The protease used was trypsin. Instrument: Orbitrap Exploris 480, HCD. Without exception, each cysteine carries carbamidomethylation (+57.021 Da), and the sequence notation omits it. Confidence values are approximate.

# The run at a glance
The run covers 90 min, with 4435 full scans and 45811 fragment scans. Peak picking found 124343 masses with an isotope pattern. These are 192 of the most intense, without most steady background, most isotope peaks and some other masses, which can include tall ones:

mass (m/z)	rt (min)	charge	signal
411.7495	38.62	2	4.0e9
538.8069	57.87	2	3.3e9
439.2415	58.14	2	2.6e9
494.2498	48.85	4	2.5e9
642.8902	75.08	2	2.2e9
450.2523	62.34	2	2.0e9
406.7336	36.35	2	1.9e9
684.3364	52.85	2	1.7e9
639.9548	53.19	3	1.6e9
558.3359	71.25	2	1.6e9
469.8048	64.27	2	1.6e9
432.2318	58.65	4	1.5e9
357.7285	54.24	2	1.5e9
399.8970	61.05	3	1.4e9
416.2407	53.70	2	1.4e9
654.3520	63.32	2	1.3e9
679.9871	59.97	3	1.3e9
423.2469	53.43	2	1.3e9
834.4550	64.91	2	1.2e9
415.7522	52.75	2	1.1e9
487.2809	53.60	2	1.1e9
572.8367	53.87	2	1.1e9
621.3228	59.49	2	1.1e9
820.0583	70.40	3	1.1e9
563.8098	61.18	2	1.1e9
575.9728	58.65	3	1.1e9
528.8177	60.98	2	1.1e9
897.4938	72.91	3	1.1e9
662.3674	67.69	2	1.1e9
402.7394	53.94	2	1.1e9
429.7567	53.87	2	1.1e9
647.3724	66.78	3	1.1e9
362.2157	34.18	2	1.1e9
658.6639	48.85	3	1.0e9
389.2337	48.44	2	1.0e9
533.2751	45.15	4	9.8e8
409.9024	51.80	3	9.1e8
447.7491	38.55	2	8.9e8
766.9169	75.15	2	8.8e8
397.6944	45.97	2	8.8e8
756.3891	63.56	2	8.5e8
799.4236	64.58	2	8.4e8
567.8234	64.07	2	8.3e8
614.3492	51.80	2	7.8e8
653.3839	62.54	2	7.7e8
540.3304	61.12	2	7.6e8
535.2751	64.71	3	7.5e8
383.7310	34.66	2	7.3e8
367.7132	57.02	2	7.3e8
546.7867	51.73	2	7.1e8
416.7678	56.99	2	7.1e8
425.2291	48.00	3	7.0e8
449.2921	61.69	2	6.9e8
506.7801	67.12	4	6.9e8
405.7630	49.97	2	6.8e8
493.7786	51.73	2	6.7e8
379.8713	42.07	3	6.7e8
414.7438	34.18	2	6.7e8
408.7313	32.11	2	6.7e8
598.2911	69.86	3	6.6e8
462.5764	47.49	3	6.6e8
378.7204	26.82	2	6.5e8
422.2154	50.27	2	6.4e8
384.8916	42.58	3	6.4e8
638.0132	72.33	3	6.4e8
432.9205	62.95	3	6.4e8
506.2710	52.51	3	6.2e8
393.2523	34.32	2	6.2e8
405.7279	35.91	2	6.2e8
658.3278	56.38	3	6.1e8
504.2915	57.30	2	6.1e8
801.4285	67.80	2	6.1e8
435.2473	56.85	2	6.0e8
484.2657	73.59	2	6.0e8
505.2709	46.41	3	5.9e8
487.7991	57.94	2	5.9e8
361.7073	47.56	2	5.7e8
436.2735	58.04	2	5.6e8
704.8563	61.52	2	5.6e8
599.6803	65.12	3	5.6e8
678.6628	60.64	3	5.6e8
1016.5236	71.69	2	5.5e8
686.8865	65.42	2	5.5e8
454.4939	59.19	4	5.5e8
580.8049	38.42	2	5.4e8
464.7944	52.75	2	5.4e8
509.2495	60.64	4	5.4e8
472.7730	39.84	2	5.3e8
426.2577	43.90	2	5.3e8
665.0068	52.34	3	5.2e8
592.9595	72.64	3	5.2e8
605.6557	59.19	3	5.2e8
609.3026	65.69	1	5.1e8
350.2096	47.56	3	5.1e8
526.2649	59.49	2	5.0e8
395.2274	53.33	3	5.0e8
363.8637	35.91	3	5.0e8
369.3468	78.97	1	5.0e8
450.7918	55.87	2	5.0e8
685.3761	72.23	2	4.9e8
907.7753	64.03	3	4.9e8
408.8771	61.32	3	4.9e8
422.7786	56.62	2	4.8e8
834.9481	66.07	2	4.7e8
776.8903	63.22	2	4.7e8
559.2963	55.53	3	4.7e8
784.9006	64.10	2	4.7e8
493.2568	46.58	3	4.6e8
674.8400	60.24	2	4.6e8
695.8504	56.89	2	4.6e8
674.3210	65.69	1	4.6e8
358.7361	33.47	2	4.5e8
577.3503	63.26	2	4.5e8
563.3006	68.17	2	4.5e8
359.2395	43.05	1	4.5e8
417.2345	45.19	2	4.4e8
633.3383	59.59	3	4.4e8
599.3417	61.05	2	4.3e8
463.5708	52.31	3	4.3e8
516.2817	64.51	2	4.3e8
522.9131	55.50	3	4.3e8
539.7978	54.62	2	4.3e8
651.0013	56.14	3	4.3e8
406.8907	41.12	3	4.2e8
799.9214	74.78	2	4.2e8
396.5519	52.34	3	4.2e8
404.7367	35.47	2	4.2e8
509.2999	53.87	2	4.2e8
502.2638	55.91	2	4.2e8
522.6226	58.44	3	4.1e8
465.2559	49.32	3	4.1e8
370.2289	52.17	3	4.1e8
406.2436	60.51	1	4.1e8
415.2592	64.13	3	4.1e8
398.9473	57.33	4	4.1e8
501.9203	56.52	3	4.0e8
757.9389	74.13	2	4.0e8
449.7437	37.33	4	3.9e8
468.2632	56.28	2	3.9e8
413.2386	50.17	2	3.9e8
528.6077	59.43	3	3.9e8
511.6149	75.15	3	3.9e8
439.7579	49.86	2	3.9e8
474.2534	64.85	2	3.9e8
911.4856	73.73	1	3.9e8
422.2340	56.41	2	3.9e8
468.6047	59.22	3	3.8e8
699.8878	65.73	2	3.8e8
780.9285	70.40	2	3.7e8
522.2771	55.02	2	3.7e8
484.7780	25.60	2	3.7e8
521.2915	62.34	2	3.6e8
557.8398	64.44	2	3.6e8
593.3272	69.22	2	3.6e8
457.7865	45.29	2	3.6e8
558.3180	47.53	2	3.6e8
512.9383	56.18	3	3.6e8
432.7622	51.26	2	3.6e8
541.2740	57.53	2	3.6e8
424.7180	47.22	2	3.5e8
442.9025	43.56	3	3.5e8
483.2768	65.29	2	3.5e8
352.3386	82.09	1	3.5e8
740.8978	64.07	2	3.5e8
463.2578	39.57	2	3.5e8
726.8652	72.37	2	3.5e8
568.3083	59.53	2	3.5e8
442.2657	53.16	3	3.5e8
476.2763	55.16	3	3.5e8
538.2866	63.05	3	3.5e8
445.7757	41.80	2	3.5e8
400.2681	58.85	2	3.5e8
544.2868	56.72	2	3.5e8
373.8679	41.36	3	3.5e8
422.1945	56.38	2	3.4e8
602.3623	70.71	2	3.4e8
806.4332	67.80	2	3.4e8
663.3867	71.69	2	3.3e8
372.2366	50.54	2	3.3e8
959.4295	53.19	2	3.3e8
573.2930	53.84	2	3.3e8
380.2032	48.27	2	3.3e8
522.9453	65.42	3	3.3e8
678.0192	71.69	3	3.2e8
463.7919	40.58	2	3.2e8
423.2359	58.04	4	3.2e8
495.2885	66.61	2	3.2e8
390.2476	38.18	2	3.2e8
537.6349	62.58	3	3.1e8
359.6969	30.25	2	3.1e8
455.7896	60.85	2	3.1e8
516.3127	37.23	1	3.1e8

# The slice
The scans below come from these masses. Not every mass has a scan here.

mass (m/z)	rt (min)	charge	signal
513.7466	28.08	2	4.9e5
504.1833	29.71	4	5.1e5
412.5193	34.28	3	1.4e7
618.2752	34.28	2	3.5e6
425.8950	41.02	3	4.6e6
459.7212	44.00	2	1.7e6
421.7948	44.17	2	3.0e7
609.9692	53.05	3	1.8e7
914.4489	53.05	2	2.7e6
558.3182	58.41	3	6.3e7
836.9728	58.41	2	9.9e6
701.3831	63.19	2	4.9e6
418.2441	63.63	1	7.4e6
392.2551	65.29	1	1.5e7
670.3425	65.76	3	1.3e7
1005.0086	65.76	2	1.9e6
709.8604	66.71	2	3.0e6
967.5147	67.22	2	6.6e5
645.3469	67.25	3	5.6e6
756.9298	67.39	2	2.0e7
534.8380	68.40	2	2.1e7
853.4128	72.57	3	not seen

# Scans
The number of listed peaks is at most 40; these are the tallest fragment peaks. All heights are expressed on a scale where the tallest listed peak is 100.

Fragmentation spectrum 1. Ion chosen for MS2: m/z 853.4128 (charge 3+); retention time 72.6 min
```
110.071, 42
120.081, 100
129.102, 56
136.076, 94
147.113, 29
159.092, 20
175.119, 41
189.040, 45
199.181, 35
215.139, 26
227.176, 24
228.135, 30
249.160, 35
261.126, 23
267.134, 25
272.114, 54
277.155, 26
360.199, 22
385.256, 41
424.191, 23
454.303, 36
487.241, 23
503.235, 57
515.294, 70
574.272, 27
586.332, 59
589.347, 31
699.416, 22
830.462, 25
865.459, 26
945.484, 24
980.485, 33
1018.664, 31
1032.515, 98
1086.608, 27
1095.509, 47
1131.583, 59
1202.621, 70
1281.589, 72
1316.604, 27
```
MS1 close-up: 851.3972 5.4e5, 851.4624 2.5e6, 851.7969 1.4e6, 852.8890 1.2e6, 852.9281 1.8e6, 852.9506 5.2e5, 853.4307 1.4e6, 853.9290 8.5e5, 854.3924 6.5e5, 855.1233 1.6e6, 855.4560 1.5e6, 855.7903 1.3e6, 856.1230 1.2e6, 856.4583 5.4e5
Marked peaks: {"imm(H)": 110.071, "imm(W)": 159.092, "y(1)": 175.119, "b(2)": 228.135, "y(10)": 1316.604}
Assignment: LNTENDTLDLISLCWEHELSR [40%]; anything else [60%]

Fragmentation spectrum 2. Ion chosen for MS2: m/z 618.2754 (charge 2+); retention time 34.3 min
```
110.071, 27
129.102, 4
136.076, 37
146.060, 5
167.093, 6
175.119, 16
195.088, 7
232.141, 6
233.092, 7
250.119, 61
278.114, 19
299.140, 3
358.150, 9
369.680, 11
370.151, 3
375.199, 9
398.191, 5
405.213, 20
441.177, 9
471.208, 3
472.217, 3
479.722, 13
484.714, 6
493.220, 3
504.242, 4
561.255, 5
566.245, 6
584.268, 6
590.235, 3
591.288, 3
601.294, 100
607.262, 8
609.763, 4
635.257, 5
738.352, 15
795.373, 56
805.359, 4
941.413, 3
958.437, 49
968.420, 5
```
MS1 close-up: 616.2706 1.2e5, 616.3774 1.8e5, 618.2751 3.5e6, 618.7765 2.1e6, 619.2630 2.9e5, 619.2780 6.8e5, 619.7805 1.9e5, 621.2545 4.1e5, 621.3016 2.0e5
Marked peaks: {"imm(H)": 110.071, "imm(Y)": 136.076, "GH-CO internal": 167.093, "y(1)": 175.119, "GH internal": 195.088, "a(2)": 250.119, "b(2)": 278.114, "YGH internal": 358.150, "y(6)++": 369.680, "y(3)": 375.199, "y(7)++": 398.191, "b(3)": 441.177, "y(8)-NH3++": 471.208, "y(8)++": 479.722, "y(4)": 504.242, "y(9)++": 561.255, "y(5)-NH3": 584.268, "y(5)": 601.294, "a(5)": 607.262, "precursor-NH3++": 609.763, "b(5)": 635.257, "y(6)": 738.352, "y(7)": 795.373, "y(8)-NH3": 941.413, "y(8)": 958.437}
Assignment: NYYGHPEAER [99%]

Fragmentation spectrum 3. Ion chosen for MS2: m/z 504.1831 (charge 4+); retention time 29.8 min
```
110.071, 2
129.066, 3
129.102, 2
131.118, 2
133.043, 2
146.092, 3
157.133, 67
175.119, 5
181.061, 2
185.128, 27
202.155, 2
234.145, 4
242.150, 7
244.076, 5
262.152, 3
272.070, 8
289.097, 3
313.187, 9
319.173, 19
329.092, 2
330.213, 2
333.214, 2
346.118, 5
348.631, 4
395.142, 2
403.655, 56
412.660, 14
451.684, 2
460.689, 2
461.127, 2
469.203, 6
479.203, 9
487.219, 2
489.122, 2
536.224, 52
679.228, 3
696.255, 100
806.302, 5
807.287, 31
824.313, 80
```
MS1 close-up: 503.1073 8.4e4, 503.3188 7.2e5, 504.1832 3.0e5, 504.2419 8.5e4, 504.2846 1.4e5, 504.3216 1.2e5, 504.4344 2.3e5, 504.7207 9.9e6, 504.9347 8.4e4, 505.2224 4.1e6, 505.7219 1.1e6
Marked peaks: none
Assignment: unassigned

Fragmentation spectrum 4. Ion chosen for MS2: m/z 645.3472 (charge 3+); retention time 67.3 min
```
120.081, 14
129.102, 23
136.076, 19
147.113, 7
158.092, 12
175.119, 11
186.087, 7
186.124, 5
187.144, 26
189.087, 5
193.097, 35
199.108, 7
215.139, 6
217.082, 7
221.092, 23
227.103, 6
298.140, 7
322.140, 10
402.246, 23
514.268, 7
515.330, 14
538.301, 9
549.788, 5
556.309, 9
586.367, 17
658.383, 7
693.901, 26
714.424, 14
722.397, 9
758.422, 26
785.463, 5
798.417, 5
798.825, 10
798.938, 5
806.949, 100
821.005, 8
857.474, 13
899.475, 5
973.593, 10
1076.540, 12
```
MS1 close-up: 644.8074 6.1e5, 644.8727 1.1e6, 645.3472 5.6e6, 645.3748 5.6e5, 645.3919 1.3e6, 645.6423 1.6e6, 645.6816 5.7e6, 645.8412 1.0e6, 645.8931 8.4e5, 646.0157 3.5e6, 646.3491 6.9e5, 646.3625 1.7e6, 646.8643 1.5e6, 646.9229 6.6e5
Marked peaks: {"imm(F)": 120.081, "imm(Y)": 136.076, "y(1)-NH3": 158.092, "y(1)": 175.119, "a(2)": 193.097, "TP internal": 199.108, "b(2)": 221.092, "PE internal": 227.103, "PEA internal": 298.140, "b(3)": 322.140, "y(4)": 402.246, "y(5)": 515.330, "y(15)+++": 538.301, "y(6)": 586.367, "y(12)++": 658.383, "y(13)++": 693.901, "y(7)": 714.424, "y(14)++": 758.422, "y(8)": 785.463, "y(15)++": 806.949, "y(16)++": 857.474}
Assignment: GYTPEAIRNFAQAIGVAR [99%]

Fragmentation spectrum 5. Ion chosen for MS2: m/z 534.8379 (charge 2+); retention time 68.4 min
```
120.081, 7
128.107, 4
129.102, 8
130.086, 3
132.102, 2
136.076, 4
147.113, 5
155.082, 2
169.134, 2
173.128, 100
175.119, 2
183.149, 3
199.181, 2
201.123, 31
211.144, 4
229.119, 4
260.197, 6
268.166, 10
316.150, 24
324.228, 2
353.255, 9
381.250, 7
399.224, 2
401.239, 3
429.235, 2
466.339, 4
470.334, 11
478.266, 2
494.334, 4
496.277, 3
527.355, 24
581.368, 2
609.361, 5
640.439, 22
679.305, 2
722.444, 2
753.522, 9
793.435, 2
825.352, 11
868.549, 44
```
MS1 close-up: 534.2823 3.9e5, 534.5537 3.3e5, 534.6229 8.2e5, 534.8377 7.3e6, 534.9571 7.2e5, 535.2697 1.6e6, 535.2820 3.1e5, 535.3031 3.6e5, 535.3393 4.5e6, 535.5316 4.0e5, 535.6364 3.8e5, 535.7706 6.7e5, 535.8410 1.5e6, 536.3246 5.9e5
Marked peaks: {"y(1)-H2O": 129.102, "y(1)-NH3": 130.086, "y(1)": 147.113, "GP internal": 155.082, "a(2)": 173.128, "PL-CO internal": 183.149, "b(2)": 201.123, "PL internal": 211.144, "DI internal": 229.119, "y(2)": 260.197, "LGP internal": 268.166, "b(3)": 316.150, "PLI internal": 324.228, "ILGP internal": 381.250, "DILG internal": 399.224, "a(4)": 401.239, "b(4)": 429.235, "y(4)": 470.334, "y(5)": 527.355, "y(6)": 640.439, "y(7)": 753.522, "y(8)": 868.549}
Assignment: TVDILGPLIK [99%]

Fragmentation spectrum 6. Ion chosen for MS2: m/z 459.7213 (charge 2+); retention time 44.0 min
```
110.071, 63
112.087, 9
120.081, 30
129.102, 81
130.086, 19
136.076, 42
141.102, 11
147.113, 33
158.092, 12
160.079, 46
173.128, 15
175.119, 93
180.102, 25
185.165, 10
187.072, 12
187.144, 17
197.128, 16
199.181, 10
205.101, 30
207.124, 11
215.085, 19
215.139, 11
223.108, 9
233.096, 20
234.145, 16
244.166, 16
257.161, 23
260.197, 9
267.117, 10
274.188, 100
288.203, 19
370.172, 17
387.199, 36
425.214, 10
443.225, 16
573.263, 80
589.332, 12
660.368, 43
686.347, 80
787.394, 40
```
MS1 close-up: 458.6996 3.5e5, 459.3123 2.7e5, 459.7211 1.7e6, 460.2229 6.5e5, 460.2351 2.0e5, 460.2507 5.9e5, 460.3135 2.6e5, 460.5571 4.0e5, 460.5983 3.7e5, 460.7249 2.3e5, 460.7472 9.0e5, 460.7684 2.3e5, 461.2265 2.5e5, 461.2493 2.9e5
Marked peaks: {"imm(R-NH3)": 112.087, "y(1)-NH3": 158.092, "y(1)": 175.119, "a(2)": 205.101, "b(2)-H2O": 215.085, "b(2)": 233.096, "y(3)-NH3": 370.172, "y(3)": 387.199, "y(5)": 573.263, "y(6)": 686.347, "y(7)": 787.394}
Assignment: MTLGEPDR [99%]

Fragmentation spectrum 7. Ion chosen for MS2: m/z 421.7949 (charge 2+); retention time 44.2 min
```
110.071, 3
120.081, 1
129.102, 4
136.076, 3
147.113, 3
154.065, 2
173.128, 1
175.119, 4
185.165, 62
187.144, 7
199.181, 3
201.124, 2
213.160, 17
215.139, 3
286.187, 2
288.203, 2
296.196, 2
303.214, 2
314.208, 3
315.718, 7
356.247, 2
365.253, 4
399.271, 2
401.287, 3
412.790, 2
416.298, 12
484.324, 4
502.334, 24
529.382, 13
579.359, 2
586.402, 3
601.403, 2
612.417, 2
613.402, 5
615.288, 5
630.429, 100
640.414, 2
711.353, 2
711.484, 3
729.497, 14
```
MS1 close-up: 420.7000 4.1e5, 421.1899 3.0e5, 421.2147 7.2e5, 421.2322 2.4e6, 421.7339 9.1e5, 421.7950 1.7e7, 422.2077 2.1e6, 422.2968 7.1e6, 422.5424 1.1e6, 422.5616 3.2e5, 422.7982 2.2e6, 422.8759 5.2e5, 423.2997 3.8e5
Marked peaks: {"y(1)-H2O": 129.102, "y(1)": 147.113, "VT-CO internal": 173.128, "a(2)": 185.165, "TI-CO internal": 187.144, "VT internal": 201.124, "b(2)": 213.160, "TI internal": 215.139, "y(2)-NH3": 286.187, "b(3)-H2O": 296.196, "y(2)": 303.214, "b(3)": 314.208, "y(5)++": 315.718, "y(6)-H2O++": 356.247, "y(6)++": 365.253, "y(3)-NH3": 399.271, "precursor-H2O++": 412.790, "y(3)": 416.298, "TIIR internal": 484.324, "y(4)": 529.382, "y(5)-H2O": 612.417, "y(5)-NH3": 613.402, "y(5)": 630.429, "y(6)-H2O": 711.484, "y(6)": 729.497}
Assignment: LVTIIRK [95%]

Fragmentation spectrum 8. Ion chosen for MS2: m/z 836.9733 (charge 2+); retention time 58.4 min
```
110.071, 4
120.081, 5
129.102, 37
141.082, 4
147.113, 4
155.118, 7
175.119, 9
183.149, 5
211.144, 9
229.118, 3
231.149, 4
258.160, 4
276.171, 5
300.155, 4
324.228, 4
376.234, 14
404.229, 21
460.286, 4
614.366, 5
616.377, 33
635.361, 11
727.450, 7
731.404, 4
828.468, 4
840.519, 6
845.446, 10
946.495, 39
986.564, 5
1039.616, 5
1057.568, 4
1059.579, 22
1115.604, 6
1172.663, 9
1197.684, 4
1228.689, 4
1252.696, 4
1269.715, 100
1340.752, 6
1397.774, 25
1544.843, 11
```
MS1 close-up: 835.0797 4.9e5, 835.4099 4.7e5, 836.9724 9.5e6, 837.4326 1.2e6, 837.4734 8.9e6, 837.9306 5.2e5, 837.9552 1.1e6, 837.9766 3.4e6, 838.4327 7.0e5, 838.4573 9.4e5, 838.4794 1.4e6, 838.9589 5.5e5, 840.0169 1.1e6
Marked peaks: {"imm(F)": 120.081, "y(1)": 175.119, "PL-CO internal": 183.149, "PL internal": 211.144, "b(2)-H2O": 258.160, "b(2)": 276.171, "PLI internal": 324.228, "a(4)": 376.234, "b(4)": 404.229, "y(4)": 460.286, "b(6)": 614.366, "y(6)": 616.377, "y(12)++": 635.361, "b(7)": 727.450, "y(7)": 731.404, "y(8)": 845.446, "y(9)": 946.495, "b(10)": 1057.568, "y(10)": 1059.579, "y(11)": 1172.663, "y(12)-NH3": 1252.696, "y(12)": 1269.715, "y(13)": 1340.752, "y(14)": 1397.774, "y(15)": 1544.843}
Assignment: KFGAPLITNDGVTIAR [99%]

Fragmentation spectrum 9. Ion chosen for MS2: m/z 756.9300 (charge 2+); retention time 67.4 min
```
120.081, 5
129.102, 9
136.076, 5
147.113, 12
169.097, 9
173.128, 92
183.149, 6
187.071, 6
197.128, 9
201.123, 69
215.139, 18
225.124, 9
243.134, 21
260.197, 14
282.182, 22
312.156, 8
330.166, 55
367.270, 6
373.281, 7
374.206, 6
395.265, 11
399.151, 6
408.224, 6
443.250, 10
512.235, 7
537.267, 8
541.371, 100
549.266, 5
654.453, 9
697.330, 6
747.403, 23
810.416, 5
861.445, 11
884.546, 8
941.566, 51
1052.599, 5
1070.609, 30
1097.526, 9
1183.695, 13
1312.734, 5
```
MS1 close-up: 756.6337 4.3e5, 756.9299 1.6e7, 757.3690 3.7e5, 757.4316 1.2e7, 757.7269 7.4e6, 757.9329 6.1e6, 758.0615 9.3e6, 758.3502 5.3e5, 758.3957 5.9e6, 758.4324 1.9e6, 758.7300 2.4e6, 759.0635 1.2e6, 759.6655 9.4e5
Marked peaks: {"y(1)-H2O": 129.102, "y(1)": 147.113, "PA internal": 169.097, "a(2)": 173.128, "EG internal": 187.071, "TI-H2O internal": 197.128, "b(2)": 201.123, "TI internal": 215.139, "LE-H2O internal": 225.124, "LE internal": 243.134, "y(2)": 260.197, "IPA internal": 282.182, "b(3)-H2O": 312.156, "b(3)": 330.166, "y(3)": 373.281, "IPAI internal": 395.265, "b(4)": 443.250, "y(5)": 541.371, "y(6)": 654.453, "y(8)": 884.546, "y(9)": 941.566, "y(10)-H2O": 1052.599, "y(10)": 1070.609, "y(11)": 1183.695, "y(12)": 1312.734}
Assignment: SLELEGETIPAIIK [99%]

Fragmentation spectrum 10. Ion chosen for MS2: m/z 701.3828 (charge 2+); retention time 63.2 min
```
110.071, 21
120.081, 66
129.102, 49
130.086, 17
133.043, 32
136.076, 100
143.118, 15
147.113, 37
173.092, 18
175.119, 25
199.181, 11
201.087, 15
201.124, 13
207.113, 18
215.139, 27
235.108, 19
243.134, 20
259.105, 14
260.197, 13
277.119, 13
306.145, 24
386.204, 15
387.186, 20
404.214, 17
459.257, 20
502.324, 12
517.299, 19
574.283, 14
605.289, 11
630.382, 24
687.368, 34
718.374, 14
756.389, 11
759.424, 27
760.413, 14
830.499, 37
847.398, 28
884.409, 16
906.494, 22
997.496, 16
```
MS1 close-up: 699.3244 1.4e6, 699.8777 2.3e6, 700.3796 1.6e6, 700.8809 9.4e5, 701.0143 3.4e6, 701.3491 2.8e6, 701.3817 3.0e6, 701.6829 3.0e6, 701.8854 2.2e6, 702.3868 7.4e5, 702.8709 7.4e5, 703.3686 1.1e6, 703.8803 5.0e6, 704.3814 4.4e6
Marked peaks: {"y(1)-H2O": 129.102, "y(1)-NH3": 130.086, "y(1)": 147.113, "a(2)": 173.092, "b(2)": 201.087, "y(2)": 260.197, "y(4)": 502.324, "y(7)": 830.499}
Assignment: EASGNISQILEIK [90%]

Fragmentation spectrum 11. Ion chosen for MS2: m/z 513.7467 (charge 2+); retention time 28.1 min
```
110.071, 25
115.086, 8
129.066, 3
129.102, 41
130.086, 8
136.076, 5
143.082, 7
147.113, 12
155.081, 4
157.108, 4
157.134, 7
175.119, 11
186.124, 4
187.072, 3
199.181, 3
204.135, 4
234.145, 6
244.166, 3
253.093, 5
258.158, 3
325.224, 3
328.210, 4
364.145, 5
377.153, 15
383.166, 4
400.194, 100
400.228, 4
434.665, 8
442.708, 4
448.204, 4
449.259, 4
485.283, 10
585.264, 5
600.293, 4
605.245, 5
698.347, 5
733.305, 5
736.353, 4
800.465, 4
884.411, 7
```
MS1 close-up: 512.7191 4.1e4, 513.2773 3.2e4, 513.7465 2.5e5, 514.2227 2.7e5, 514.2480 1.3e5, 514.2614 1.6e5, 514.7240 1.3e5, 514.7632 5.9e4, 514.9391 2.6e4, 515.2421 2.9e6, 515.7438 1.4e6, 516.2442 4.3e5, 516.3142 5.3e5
Marked peaks: {"imm(H)": 110.071, "a(2)": 115.086, "y(1)-H2O": 129.102, "y(1)-NH3": 130.086, "b(2)": 143.082, "y(1)": 147.113, "y(2)-H2O": 186.124, "y(2)": 204.135, "y(8)++": 442.708, "y(4)": 448.204, "y(5)": 585.264, "y(6)": 698.347, "y(8)": 884.411}
Assignment: AAGELHDEGK [99%]

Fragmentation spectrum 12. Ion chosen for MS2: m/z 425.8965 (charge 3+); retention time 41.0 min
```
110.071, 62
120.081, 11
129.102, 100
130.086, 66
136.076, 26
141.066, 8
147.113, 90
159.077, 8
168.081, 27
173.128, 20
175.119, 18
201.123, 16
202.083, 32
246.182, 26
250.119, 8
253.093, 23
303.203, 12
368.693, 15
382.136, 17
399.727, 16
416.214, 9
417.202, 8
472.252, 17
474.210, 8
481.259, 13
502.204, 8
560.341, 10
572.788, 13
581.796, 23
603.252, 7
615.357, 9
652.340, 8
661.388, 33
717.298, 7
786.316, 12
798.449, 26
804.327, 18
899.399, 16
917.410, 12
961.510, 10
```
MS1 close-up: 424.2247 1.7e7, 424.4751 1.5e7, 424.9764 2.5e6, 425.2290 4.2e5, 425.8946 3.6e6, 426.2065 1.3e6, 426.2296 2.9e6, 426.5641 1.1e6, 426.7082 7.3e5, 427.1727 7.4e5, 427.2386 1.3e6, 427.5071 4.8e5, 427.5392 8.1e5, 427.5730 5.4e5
Marked peaks: {"imm(H)": 110.071, "y(1)-H2O": 129.102, "y(1)-NH3": 130.086, "imm(Y)": 136.076, "y(1)": 147.113, "a(2)": 173.128, "b(2)": 201.123, "SN internal": 202.083, "y(2)": 246.182, "y(7)++": 399.727, "TNSL internal": 416.214, "y(8)-H2O++": 472.252, "y(8)++": 481.259, "SNYH internal": 502.204, "y(5)": 560.341, "y(10)-H2O++": 572.788, "y(10)++": 581.796, "y(6)": 661.388, "y(7)": 798.449, "b(8)-H2O": 899.399, "b(8)": 917.410, "y(8)": 961.510}
Assignment: LSNYHTNSLVK [99%]

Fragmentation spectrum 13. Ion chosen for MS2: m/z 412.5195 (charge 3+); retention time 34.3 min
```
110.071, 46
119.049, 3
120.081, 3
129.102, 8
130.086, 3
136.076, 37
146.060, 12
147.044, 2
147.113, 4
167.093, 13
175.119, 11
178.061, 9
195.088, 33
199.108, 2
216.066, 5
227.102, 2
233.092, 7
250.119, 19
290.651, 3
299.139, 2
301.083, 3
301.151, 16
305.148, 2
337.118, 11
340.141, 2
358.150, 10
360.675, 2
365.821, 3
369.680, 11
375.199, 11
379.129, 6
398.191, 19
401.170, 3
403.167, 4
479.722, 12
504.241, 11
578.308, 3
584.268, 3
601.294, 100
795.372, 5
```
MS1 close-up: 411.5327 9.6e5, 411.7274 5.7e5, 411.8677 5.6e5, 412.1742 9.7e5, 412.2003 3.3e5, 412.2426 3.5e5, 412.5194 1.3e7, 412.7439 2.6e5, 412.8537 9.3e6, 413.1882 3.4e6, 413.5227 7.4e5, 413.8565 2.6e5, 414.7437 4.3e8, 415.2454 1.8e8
The same neutral mass as scan 2, in a different charge state and at about the same time. Recurring here: scan 2's y(1), y(3), y(4), y(5), y(6)++, y(7), y(7)++ and y(8)++.
Marked peaks: {"imm(H)": 110.071, "imm(Y)": 136.076, "GH-CO internal": 167.093, "y(1)": 175.119, "GH internal": 195.088, "PE-CO internal": 199.108, "PE internal": 227.102, "a(2)": 250.119, "y(5)++": 301.151, "YGH internal": 358.150, "y(6)-H2O++": 360.675, "y(6)++": 369.680, "y(3)": 375.199, "y(7)++": 398.191, "y(8)++": 479.722, "y(4)": 504.241, "y(5)-NH3": 584.268, "y(5)": 601.294, "y(7)": 795.372}
Assignment: NYYGHPEAER [99%]

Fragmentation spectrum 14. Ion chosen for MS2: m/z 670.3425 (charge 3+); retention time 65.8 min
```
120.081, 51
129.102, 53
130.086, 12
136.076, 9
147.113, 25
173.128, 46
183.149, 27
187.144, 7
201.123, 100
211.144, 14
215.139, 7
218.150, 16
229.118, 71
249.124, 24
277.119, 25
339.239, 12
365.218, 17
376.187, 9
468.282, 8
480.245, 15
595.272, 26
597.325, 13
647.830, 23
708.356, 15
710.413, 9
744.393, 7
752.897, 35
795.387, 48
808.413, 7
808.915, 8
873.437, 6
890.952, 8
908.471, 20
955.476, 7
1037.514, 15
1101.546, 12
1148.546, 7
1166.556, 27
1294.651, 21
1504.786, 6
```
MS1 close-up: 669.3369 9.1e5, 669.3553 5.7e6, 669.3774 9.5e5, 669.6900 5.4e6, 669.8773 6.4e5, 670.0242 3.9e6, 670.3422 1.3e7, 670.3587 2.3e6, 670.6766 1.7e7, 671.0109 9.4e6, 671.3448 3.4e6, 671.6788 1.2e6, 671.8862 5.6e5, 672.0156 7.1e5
Marked peaks: {"imm(F)": 120.081, "y(1)-H2O": 129.102, "y(1)-NH3": 130.086, "y(1)": 147.113, "PI-CO internal": 183.149, "a(2)": 201.123, "PI internal": 211.144, "y(2)": 218.150, "b(2)": 229.118, "EF-CO internal": 249.124, "EF internal": 277.119, "PIK internal": 339.239, "y(3)": 365.218, "b(3)": 376.187, "EPIK internal": 468.282, "y(4)": 480.245, "y(5)": 595.272, "PIKEE internal": 597.325, "y(11)++": 647.830, "y(6)": 708.356, "PIKEEI internal": 710.413, "y(13)++": 752.897, "y(7)": 795.387, "y(14)-H2O++": 808.413, "y(14)-H2O++ isotope": 808.915, "y(15)++": 890.952, "y(8)": 908.471, "y(16)++": 955.476, "y(9)": 1037.514, "b(9)": 1101.546, "y(10)-H2O": 1148.546, "y(10)": 1166.556, "y(11)": 1294.651, "y(13)": 1504.786}
Assignment: VEFEPIKEEISIDDFAK [99%]

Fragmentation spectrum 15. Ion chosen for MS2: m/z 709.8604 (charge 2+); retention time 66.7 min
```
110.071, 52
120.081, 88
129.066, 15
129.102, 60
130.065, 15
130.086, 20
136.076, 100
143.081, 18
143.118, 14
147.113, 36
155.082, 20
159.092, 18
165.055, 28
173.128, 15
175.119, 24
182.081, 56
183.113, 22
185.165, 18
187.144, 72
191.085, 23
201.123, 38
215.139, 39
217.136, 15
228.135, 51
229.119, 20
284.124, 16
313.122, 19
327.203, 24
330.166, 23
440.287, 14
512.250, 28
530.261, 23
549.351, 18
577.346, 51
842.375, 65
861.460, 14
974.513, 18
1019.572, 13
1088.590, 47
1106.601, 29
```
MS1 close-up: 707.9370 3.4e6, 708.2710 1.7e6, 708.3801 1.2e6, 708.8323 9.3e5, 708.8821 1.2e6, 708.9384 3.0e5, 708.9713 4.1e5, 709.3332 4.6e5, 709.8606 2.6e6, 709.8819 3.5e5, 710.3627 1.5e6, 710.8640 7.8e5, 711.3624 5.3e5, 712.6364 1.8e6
Marked peaks: {"imm(H)": 110.071, "imm(F)": 120.081, "b(2)": 129.066, "imm(Y)": 136.076, "y(1)": 182.081, "b(3)": 228.135, "y(2)": 313.122, "b(4)": 327.203, "b(5)": 440.287, "PPTFS internal": 530.261, "a(6)": 549.351, "b(6)": 577.346, "y(7)": 842.375, "b(10)": 1019.572, "b(11)-H2O": 1088.590, "b(11)": 1106.601}
Assignment: GAVVIHPPTFSMY [99%]

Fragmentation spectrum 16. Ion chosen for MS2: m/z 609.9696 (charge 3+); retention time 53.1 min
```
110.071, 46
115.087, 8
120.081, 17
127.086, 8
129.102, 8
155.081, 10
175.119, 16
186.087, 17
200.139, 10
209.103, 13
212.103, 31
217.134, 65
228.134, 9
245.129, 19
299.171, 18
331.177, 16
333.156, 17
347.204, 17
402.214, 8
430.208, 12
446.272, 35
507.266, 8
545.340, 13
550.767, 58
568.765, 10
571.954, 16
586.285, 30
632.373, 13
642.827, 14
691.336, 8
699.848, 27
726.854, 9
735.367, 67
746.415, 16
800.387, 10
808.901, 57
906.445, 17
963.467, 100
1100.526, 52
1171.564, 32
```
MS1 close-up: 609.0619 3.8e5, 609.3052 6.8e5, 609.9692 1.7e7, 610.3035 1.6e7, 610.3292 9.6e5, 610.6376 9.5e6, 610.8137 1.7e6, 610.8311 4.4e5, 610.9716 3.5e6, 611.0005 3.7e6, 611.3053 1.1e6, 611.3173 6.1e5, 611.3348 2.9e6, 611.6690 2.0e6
Marked peaks: {"imm(H)": 110.071, "imm(F)": 120.081, "GP-CO internal": 127.086, "GP internal": 155.081, "y(1)": 175.119, "AN internal": 186.087, "NI-CO internal": 200.139, "AH internal": 209.103, "b(3)": 212.103, "PF-CO internal": 217.134, "NI internal": 228.134, "PF internal": 245.129, "ANI internal": 299.171, "FAN internal": 333.156, "y(3)": 347.204, "a(5)": 402.214, "b(5)": 430.208, "y(4)": 446.272, "y(5)": 545.340, "y(10)++": 550.767, "y(16)+++": 571.954, "y(11)++": 586.285, "y(6)": 632.373, "y(12)++": 642.827, "y(13)-NH3++": 691.336, "y(13)++": 699.848, "y(14)-NH3++": 726.854, "y(14)++": 735.367, "y(7)": 746.415, "y(15)-NH3++": 800.387, "y(15)++": 808.901, "y(8)": 906.445, "y(9)": 963.467, "y(10)": 1100.526, "y(11)": 1171.564}
Assignment: GGPFANIAHGCNSVVATR [99%]

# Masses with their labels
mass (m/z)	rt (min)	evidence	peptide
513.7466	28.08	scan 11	AAGELHDEGK
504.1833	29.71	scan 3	not assigned
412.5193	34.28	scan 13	NYYGHPEAER
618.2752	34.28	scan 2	NYYGHPEAER
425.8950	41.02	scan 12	LSNYHTNSLVK
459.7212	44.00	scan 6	MTLGEPDR
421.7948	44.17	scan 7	LVTIIRK
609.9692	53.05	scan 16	GGPFANIAHGCNSVVATR
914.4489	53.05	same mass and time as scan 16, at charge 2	GGPFANIAHGCNSVVATR
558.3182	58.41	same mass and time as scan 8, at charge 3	KFGAPLITNDGVTIAR
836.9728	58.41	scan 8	KFGAPLITNDGVTIAR
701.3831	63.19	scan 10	EASGNISQILEIK
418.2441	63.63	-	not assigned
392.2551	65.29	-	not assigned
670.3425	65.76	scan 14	VEFEPIKEEISIDDFAK
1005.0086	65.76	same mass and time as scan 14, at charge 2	VEFEPIKEEISIDDFAK
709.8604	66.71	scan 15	GAVVIHPPTFSMY
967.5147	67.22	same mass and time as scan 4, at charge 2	GYTPEAIRNFAQAIGVAR
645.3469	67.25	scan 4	GYTPEAIRNFAQAIGVAR
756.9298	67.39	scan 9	SLELEGETIPAIIK
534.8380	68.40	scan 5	TVDILGPLIK
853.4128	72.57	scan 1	LNTENDTLDLISLCWEHELSR (only a guess)